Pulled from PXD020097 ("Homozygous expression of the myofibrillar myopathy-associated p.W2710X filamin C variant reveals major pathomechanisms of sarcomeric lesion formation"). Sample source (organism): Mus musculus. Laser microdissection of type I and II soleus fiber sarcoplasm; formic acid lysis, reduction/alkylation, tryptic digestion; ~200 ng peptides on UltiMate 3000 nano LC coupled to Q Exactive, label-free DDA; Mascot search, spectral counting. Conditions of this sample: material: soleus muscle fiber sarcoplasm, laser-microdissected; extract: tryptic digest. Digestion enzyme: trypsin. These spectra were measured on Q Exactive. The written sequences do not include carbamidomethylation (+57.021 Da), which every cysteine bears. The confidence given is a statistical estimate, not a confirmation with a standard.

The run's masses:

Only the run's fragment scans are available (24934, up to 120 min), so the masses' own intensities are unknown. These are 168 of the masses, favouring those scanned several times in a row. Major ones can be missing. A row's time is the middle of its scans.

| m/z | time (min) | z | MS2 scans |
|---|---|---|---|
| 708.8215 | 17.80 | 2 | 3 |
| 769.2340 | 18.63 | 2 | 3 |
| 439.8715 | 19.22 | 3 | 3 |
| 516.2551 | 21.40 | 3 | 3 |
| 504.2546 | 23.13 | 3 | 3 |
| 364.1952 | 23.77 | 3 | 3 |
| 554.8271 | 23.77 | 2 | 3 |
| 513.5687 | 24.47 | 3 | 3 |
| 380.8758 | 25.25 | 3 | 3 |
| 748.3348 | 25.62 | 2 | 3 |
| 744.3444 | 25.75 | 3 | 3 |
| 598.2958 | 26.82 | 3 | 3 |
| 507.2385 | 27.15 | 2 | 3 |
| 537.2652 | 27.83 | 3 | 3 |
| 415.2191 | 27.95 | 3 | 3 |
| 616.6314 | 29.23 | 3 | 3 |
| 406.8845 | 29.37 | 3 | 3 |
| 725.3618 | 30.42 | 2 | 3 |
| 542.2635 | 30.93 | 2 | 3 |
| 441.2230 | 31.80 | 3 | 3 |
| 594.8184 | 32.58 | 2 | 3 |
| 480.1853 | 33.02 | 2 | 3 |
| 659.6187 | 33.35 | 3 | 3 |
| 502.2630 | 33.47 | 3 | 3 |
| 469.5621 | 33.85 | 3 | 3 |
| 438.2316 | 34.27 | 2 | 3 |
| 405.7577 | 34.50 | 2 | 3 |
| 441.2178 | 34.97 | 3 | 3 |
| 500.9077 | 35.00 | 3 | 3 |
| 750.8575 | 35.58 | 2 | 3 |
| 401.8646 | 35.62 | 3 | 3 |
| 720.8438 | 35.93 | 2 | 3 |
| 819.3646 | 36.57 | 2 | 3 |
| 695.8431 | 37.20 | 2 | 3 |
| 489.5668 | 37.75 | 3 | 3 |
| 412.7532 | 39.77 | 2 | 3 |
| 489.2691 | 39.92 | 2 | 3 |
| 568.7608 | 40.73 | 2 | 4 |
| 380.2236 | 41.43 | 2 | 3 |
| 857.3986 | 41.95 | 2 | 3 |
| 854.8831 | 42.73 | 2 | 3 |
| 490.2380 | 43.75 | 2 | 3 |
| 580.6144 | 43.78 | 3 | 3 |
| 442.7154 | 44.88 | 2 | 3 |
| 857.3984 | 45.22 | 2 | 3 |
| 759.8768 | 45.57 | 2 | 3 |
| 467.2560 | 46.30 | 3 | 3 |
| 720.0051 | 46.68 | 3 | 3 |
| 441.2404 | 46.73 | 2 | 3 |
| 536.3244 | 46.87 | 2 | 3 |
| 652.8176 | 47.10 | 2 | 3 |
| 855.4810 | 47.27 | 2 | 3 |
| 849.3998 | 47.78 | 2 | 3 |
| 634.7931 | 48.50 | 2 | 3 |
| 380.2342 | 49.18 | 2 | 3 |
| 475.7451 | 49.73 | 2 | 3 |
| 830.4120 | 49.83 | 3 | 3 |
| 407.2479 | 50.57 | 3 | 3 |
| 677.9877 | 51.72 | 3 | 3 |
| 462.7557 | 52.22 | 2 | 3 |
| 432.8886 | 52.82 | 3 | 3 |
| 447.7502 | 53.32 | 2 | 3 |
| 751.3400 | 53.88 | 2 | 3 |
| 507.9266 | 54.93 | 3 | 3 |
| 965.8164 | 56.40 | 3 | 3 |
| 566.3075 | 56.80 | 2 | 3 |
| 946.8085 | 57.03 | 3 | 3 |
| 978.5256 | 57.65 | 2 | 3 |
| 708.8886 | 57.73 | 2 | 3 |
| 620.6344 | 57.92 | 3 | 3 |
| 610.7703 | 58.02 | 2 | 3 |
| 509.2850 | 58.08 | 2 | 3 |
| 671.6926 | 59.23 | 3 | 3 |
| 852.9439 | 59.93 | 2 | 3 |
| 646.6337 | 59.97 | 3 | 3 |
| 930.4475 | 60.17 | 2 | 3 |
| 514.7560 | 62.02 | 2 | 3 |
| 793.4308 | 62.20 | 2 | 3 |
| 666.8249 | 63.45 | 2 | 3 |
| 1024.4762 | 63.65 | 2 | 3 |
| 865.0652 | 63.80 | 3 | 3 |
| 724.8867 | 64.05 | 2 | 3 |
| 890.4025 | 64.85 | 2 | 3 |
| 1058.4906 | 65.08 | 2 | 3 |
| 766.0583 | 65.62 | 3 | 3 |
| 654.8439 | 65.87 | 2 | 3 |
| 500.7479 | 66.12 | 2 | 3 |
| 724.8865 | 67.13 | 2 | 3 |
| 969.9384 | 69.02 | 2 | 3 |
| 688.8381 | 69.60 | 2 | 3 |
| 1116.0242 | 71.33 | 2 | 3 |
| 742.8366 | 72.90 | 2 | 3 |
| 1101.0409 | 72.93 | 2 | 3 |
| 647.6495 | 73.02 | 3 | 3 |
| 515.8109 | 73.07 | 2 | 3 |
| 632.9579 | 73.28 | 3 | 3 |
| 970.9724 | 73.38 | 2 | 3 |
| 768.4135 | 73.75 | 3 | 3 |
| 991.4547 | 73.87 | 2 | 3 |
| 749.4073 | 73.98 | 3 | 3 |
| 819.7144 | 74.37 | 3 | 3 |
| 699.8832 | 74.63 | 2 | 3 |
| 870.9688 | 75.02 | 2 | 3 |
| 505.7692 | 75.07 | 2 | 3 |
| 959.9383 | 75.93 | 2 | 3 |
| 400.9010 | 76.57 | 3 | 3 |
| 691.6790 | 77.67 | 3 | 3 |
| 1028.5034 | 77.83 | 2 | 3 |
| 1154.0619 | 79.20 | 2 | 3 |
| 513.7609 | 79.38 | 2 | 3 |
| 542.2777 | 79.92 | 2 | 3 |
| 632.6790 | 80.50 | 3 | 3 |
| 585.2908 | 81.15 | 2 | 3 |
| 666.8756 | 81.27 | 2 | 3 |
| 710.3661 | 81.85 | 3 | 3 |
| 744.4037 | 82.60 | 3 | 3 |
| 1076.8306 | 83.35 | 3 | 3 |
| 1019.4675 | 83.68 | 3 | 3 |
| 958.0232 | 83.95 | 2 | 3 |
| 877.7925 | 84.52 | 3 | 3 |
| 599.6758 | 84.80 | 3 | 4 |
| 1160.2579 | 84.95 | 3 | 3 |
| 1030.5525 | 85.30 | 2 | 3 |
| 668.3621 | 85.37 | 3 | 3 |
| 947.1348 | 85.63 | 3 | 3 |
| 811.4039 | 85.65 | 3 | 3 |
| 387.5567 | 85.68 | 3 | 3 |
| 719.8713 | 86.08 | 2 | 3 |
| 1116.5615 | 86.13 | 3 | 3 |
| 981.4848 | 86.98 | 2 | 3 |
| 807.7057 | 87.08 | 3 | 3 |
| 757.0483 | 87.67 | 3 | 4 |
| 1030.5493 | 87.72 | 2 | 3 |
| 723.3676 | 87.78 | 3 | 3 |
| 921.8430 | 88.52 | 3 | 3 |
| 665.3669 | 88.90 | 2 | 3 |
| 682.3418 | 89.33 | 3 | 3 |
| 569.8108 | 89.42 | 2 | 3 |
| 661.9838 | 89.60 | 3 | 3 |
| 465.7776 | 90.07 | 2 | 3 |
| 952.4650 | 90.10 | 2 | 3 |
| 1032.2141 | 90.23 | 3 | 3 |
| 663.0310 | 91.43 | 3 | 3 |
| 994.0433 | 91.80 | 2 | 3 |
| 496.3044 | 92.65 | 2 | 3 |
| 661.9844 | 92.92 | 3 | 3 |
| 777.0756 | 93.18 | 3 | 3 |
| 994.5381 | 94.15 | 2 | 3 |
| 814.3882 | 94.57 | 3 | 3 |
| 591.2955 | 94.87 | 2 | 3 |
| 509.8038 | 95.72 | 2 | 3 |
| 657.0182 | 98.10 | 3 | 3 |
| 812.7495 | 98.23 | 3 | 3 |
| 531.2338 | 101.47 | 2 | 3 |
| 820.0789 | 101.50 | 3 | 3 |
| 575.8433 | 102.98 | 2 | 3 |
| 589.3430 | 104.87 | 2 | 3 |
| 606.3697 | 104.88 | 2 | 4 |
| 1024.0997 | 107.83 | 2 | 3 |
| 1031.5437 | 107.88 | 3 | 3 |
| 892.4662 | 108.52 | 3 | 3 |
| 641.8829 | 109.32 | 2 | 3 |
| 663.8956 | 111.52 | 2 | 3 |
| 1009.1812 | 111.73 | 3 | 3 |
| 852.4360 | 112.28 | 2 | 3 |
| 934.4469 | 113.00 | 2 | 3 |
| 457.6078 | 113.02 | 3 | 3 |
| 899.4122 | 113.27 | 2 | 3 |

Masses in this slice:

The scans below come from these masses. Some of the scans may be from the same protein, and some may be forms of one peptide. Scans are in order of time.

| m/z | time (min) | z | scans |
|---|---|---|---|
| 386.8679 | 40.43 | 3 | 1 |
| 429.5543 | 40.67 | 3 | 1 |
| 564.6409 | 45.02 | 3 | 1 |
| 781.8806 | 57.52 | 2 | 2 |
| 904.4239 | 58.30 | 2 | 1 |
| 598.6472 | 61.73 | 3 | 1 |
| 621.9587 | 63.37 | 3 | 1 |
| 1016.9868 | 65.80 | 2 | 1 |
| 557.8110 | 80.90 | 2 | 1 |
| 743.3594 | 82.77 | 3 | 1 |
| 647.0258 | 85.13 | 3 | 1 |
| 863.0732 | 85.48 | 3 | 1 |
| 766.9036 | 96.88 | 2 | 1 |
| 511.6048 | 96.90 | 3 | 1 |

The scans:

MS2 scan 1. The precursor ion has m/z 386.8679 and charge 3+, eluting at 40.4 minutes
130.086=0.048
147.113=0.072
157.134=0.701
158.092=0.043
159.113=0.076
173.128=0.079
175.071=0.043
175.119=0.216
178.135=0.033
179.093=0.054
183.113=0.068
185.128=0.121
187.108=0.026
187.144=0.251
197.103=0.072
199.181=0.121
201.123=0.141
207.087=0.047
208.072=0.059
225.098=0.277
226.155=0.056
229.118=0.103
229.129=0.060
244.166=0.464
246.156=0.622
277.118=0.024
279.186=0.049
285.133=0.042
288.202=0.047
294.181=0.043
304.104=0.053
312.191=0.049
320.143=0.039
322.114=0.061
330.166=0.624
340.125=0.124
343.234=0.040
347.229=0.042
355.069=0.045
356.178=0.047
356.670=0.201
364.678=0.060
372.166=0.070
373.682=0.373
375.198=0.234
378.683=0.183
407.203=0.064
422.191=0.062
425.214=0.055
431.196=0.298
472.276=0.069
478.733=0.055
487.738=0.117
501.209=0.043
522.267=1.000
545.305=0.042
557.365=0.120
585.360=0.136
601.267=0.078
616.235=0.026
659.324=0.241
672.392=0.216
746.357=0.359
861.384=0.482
Labelled peaks: y1 +R 175.119, y2 +A 246.156, y3 +E 375.198, y4 +F 522.267, y5 +H 659.324, y5^2+ 330.166, y6 +S 746.357, y6^2+ 373.682, y7 +D 861.384, y7^2+ 431.196, y8^2+ +I 487.738, b2 +AL 185.128, y1-NH3 158.092, y2-NH3 229.129, y6-H2O^2+ 364.678, y7-H2O^2+ 422.191, y8-H2O^2+ 478.733, a2 157.134, internal SH-CO 197.103, internal ID-CO 201.123, internal SH-H2O 207.087, internal SH 225.098, internal ID 229.118, internal FE 277.118, internal HF 285.133, internal DSH-H2O 322.114, internal DSH 340.125, internal SHF 372.166, internal SHFE 501.209
Sequence: ALIDSHFEAR (prob. 99%)

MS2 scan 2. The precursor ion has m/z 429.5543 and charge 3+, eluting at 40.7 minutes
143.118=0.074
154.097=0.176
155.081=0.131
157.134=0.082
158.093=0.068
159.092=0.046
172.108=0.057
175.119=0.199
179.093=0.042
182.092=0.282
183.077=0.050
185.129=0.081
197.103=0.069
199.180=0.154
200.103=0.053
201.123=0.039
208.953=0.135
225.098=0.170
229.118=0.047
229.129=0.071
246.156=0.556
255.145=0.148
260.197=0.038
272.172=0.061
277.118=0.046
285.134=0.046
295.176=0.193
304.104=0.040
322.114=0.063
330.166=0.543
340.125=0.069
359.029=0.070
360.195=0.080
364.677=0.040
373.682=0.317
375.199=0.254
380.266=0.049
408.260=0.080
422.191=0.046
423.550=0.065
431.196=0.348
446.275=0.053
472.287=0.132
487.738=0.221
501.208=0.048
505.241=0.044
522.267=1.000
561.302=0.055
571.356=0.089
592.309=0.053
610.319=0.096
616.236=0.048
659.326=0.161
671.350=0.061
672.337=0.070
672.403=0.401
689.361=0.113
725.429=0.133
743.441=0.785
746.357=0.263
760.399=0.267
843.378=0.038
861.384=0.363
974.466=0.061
Against scan 1, the neutral mass is about 128.06 Da heavier. Shared peaks include that scan's y4, y5, y5^2+, y6, y6^2+, y7, y7^2+ and y8^2+.
Labelled peaks: y1 +R 175.119, y2 +A 246.156, y3 +E 375.199, y4 +F 522.267, y5 +H 659.326, y5^2+ 330.166, y6 +S 746.357, y6^2+ 373.682, y7 +D 861.384, y7^2+ 431.196, y8 +I 974.466, y8^2+ 487.738, b2 +QA 200.103, y1-NH3 158.093, y2-NH3 229.129, y4-NH3 505.241, y6-H2O^2+ 364.677, y7-H2O 843.378, y7-H2O^2+ 422.191, b2-H2O 182.092, b2-NH3 183.077, b3-H2O 295.176, b4-H2O 408.260, b6-H2O 610.319, a2 172.108, p-H2O^3+ 423.550, internal AL-CO 157.134, internal AL 185.129, internal SH-CO 197.103, internal ID-CO 201.123, internal SH 225.098, internal ID 229.118, internal FE 277.118, internal HF 285.134, internal DSH-H2O 322.114, internal DSH 340.125, internal SHFE 501.208
Sequence: QALIDSHFEAR (prob. 99%)

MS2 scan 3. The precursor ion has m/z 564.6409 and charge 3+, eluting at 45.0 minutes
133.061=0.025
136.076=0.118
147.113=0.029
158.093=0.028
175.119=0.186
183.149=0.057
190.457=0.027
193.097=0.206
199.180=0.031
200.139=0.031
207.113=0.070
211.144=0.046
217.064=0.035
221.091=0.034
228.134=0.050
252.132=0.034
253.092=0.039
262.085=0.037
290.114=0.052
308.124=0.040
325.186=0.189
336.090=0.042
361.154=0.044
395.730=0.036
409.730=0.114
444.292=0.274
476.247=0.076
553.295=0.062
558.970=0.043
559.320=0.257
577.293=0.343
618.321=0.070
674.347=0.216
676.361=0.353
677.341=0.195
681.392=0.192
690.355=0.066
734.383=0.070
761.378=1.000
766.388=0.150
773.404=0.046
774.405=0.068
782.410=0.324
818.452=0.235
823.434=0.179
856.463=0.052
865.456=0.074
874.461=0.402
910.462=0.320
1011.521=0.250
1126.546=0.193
Labelled peaks: y1 +R 175.119, y3 +K(+27.99)L 444.292, y4 +D 559.320, y5 +D 674.347, y6 +S 761.378, y7 +L 874.461, y8 +H 1011.521, y9 +D 1126.546, y11^2+ +NI 677.341, y13^2+ +PL 782.410, b6 681.392, b7 +H 818.452, b7^2+ 409.730, y1-NH3 158.093, y13-H2O^2+ 773.404, p-NH3^3+ 558.970, internal PL-CO 183.149, internal LN-CO 200.139, internal PL 211.144, internal LN 228.134, internal DH 253.092, internal PLN 325.186, internal PLNID 553.295, internal PLNIDH 690.355
Sequence: KPLNIDHLSDDK(+27.99)LR (prob. 90%)

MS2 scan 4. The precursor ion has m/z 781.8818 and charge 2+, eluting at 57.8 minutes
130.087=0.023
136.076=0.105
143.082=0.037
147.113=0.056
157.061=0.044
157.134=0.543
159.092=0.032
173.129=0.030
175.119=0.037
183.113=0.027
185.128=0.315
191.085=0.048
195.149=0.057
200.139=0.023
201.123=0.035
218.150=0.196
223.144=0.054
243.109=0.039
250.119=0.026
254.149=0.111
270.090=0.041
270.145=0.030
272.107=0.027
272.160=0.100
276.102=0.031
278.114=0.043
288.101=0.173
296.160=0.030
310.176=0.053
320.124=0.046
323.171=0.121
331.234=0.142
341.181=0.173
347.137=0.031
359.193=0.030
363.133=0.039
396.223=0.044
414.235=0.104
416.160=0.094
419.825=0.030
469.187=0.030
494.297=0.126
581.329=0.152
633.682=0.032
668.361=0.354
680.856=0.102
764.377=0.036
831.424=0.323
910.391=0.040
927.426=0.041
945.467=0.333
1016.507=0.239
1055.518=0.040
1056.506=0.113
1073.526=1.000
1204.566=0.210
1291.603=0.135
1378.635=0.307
Labelled peaks: y1 +K 147.113, y2 +A 218.150, y3 +L 331.234, y4 +Y 494.297, y5 +S 581.329, y6 +S 668.361, y7 +Y 831.424, y8 +N 945.467, y9 +A 1016.507, y10 +G 1073.526, y11 +M 1204.566, y12 +S 1291.603, y13 +S 1378.635, b2 +AL 185.128, b3 +S 272.160, b4 +S 359.193, y1-NH3 130.087, y2-H2O 200.139, y2-NH3 201.123, y10-H2O 1055.518, y10-NH3 1056.506, b3-H2O 254.149, b4-H2O 341.181, a2 157.134, internal GAN 243.109, internal NY-CO 250.119, internal SMG 276.102, internal NY 278.114, internal SMGA 347.137, internal SSMG 363.133, imm. Y 136.076
Sequence: ALSSMGANYSSYLAK (prob. 99%)

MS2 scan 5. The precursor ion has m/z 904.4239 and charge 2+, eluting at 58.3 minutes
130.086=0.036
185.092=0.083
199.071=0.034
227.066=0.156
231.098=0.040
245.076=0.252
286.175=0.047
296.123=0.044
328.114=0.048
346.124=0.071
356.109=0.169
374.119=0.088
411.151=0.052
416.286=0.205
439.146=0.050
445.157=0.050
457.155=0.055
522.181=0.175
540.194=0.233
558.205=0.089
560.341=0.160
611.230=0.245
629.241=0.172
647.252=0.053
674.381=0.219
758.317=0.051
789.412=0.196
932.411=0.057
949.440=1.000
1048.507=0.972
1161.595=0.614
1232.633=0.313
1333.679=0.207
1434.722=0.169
Labelled peaks: y4 416.286, y6 +GS 560.341, y7 +N 674.381, y8 +D 789.412, y9 +C 949.440, y10 +V 1048.507, y11 +L 1161.595, y12 +A 1232.633, y13 +T 1333.679, y14 +T 1434.722, b2 +DE 245.076, b3 +E 374.119, b6 +TTA 647.252, y1-NH3 130.086, y9-NH3 932.411, b2-H2O 227.066, b3-H2O 356.109, b4-H2O 457.155, b5-H2O 558.205, b6-H2O 629.241, a3 346.124, internal ET 231.098, internal TAL 286.175
Sequence: DEETTALVCDNGSGLVK (prob. 99%)

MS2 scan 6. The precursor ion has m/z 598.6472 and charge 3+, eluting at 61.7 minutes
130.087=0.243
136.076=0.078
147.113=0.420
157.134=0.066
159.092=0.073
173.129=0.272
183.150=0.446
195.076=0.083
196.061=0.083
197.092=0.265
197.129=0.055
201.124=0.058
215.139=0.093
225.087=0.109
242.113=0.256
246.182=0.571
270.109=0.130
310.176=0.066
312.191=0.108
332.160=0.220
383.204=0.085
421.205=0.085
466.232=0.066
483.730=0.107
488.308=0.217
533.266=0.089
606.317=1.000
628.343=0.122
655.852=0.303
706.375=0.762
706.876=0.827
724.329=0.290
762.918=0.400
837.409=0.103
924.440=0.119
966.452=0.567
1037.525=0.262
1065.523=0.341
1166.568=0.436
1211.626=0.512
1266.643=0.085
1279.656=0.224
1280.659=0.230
Labelled peaks: -
Sequence: none found

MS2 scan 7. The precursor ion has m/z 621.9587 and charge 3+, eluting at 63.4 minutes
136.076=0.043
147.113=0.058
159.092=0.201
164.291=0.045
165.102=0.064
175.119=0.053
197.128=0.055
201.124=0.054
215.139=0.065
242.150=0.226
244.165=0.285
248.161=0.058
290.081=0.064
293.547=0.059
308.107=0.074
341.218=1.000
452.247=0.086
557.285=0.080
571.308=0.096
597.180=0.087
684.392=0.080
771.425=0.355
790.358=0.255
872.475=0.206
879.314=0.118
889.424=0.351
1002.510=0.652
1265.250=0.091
Labelled peaks: y1 +K 147.113, y2 +P 244.165, y3 +P 341.218, y5 +TE 571.308, y6 +L 684.392, y7 +S 771.425, y8 +T 872.475, b2 +FC 308.107, b4 +CE 597.180, b8 879.314, y4-H2O 452.247, internal LT-H2O 197.128, internal SL 201.124, internal LT 215.139, internal CE 290.081
Sequence: FCCEPAGGLTSLTEPPK (prob. 99%)

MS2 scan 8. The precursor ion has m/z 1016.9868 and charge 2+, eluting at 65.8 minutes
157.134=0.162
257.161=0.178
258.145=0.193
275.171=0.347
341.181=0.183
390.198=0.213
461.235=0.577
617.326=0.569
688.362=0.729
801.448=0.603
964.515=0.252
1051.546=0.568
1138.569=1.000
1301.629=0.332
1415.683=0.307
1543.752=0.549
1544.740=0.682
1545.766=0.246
Compared with scan 4, this peptide measures about 470.21 Da heavier. Shifted by that mass: scan 4's y1 to 617.326 (y5 here), y2 to 688.362 (y6 here), y3 to 801.448 (y7 here), y4 to 964.515 (y8 here), y5 to 1051.546 (y9 here).
Labelled peaks: y2 +QK 275.171, y3 +D 390.198, y4 +A 461.235, y5 +K(+27.99) 617.326, y6 +A 688.362, y7 +L 801.448, y8 +Y 964.515, y9 +S 1051.546, y10 +S 1138.569, y11 +Y 1301.629, y12 +N 1415.683, y14 +GA 1543.752, y2-H2O 257.161, y2-NH3 258.145, b4-H2O 341.181, a2 157.134
Sequence: ALSSMGANYSSYLAK(+27.99)ADQK (prob. 90%)

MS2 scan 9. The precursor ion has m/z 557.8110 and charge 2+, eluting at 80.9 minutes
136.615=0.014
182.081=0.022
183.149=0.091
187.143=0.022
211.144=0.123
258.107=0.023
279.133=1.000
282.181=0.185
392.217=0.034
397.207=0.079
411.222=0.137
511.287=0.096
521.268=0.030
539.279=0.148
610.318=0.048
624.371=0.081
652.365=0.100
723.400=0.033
Labelled peaks: y1 +Y 182.081, y2 +P 279.133, y3 +L 392.217, b3 +IAP 282.181, b7 652.365, b8 +A 723.400, a7 624.371, internal PL-CO 183.149, internal PL 211.144, internal AEG 258.107, internal PLAE 411.222, internal PLAEGA 539.279
Sequence: IAPLAEGALPY (prob. 98%)

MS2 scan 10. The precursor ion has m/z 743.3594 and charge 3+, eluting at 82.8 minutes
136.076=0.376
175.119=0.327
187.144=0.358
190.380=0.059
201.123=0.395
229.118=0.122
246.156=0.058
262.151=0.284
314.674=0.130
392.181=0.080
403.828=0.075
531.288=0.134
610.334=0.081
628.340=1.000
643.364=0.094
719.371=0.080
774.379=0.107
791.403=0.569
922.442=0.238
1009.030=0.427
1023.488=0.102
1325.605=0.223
Labelled peaks: y1 +R 175.119, y5 531.288, y6 +P 628.340, y6^2+ 314.674, y7 +Y 791.403, y8 +M 922.442, y9 +T 1023.488, y13 1325.605, b2 +DL 229.118, b3 +Y 392.181, y6-H2O 610.334, y7-NH3 774.379, a2 201.123, imm. Y 136.076
Sequence: DLYANNVLSGGTTMYPGIADR (prob. 90%)

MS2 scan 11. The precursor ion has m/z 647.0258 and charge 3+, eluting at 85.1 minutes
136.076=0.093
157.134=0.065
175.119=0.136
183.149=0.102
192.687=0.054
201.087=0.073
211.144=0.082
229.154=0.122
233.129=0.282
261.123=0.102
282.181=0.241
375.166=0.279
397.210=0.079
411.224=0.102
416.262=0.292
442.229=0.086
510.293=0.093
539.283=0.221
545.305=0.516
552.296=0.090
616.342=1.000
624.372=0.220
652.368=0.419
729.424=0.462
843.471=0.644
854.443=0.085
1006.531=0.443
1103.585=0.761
Against scan 9, this peptide measures about 824.45 Da heavier. Recurring here: scan 9's b3 and b7. Moved by the same mass: scan 9's y1 to 1006.531 (y8 here), y2 to 1103.585 (y9 here).
Labelled peaks: y1 +R 175.119, y3 +LQ 416.262, y4 +E 545.305, y5 +A 616.342, y6 +L 729.424, y7 +N 843.471, y8 +Y 1006.531, y9 +P 1103.585, y9^2+ 552.296, b3 +IAP 282.181, b7 652.368, a2 157.134, a7 624.372, internal PL-CO 183.149, internal AE 201.087, internal PL 211.144, internal PY-CO 233.129, internal PY 261.123, internal PYN 375.166, internal PLAE 411.224, internal AELQ 442.229, internal PLAEGA 539.283, imm. Y 136.076
Sequence: IAPLAEGALPYNLAELQR (prob. 99%)

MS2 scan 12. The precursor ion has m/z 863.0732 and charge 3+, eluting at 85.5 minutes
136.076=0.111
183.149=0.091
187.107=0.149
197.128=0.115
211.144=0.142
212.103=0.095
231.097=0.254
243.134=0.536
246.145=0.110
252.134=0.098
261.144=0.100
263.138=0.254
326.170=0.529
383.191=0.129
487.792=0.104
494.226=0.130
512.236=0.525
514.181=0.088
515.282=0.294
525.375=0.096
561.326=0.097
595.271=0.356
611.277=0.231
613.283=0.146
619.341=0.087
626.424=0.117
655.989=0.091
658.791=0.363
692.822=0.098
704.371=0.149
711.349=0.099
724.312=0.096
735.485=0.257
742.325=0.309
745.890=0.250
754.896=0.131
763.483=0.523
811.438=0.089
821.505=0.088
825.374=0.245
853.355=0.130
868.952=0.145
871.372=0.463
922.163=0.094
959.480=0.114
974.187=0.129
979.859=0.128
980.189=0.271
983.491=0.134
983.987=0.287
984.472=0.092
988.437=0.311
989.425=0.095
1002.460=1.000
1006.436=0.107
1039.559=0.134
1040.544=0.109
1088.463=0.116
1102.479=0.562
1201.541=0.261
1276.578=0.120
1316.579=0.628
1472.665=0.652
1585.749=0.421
Labelled peaks: y2 +EL 261.144, y9 1002.460, b6 611.277, b8 +VD 825.374, b9 +Y 988.437, b10 +N 1102.479, b11 +V 1201.541, b12 +D 1316.579, b12^2+ 658.791, b14 +VG 1472.665, b15 +I 1585.749, b19^2+ 984.472, y2-H2O 243.134, internal PLD 326.170, internal PLDG 383.191, internal PLDGE 512.236, internal PLDGET 613.283, imm. Y 136.076
Sequence: LSSGEHVDYNVDVGIPLDGETEEL (prob. 90%)

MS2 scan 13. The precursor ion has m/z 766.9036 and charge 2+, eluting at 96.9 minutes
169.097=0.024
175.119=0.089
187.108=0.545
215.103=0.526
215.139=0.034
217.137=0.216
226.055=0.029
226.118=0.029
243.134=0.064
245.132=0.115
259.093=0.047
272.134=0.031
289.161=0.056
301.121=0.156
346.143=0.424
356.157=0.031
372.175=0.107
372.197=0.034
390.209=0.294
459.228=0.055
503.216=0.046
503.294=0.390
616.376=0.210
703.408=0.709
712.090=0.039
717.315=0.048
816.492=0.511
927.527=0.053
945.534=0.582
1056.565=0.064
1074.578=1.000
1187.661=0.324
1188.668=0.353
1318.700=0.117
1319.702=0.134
Labelled peaks: y1 +R 175.119, y2 +N 289.161, y3 +T 390.209, y4 +L 503.294, y5 +L 616.376, y6 +S 703.408, y7 +L 816.492, y8 +E 945.534, y9 +E 1074.578, y10 +L 1187.661, y11 +M 1318.700, b2 +DV 215.103, b3 +M 346.143, b4 +L 459.228, b6 +EE 717.315, y2-NH3 272.134, y3-H2O 372.197, y8-H2O 927.527, y9-H2O 1056.565, a2 187.108, internal LT 215.139, internal ML-CO 217.137, internal LE 243.134, internal ML 245.132, internal EE 259.093, internal LEE 372.175, internal MLEE 503.216, y10 13C 1188.668, y11 13C 1319.702
Sequence: DVMLEELSLLTNR (prob. 99%)

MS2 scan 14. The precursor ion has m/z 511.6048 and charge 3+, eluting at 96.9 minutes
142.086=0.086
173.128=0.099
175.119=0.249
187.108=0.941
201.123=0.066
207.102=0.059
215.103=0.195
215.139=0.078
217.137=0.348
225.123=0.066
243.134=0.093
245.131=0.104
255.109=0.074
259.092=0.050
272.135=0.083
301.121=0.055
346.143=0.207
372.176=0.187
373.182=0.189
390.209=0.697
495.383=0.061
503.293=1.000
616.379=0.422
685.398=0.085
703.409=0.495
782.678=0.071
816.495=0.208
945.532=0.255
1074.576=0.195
Same neutral mass as scan 13, in a different charge state and at about the same time. Recurring here: scan 13's y1, y3, y4, y5, y6, y7, y8 and y9.
Labelled peaks: y1 +R 175.119, y3 +TN 390.209, y4 +L 503.293, y5 +L 616.379, y6 +S 703.409, y7 +L 816.495, y8 +E 945.532, y9 +E 1074.576, b2 +DV 215.103, b3 +M 346.143, y2-NH3 272.135, y3-NH3 373.182, y6-H2O 685.398, a2 187.108, internal LS-CO 173.128, internal LS 201.123, internal LT 215.139, internal ML-CO 217.137, internal LE-H2O 225.123, internal LE 243.134, internal ML 245.131, internal EE 259.092, internal LEE 372.176
Sequence: DVMLEELSLLTNR (prob. 99%)

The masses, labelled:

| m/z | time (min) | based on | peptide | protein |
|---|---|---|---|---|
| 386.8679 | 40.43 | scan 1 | ALIDSHFEAR | Tnnt3 |
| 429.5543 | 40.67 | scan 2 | QALIDSHFEAR | Tnnt3 |
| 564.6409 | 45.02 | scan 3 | KPLNIDHLSDDK(+27.99)LR | Tnnt3 |
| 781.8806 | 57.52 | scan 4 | ALSSMGANYSSYLAK | Tnnt3 |
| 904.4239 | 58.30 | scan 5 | DEETTALVCDNGSGLVK | Actc1 |
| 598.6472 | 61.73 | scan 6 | not assigned | - |
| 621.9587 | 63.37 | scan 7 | FCCEPAGGLTSLTEPPK | Ndufv2 |
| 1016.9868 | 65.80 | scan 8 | ALSSMGANYSSYLAK(+27.99)ADQK | Tnnt3 |
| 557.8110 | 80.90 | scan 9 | IAPLAEGALPY | Slc25a12 |
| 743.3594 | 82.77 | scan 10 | DLYANNVLSGGTTMYPGIADR | Actc1 (or a close relative) |
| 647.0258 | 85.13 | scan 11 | IAPLAEGALPYNLAELQR | Slc25a12 |
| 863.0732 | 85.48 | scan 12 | LSSGEHVDYNVDVGIPLDGETEEL | Myoz1 |
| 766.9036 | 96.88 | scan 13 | DVMLEELSLLTNR | Myoz1 |
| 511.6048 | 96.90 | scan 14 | DVMLEELSLLTNR | Myoz1 |

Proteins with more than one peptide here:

- Scans 1, 2, 3, 4 and 8: 5 peptides of Troponin T, fast skeletal muscle (Tnnt3, Q9QZ47). These scans cover residues 86-96, 160-178 and 198-211 of its 272 residues.
- Scans 5 and 10: 2 peptides of Actin, alpha cardiac muscle 1 (Actc1, P68033). These scans cover residues 4-20 and 294-314 of its 377 residues. 1 of the peptides could also come from a close relative.
- Scans 9 and 11: 2 peptides of Electrogenic aspartate/glutamate antiporter SLC25A12, mitochondrial (Slc25a12, Q8BH59). These scans cover residues 292-309 of its 677 residues.
- Scans 12, 13 and 14: 2 peptides of Myozenin-1 (Myoz1, Q9JK37). These scans cover residues 43-55 and 273-296 of its 296 residues.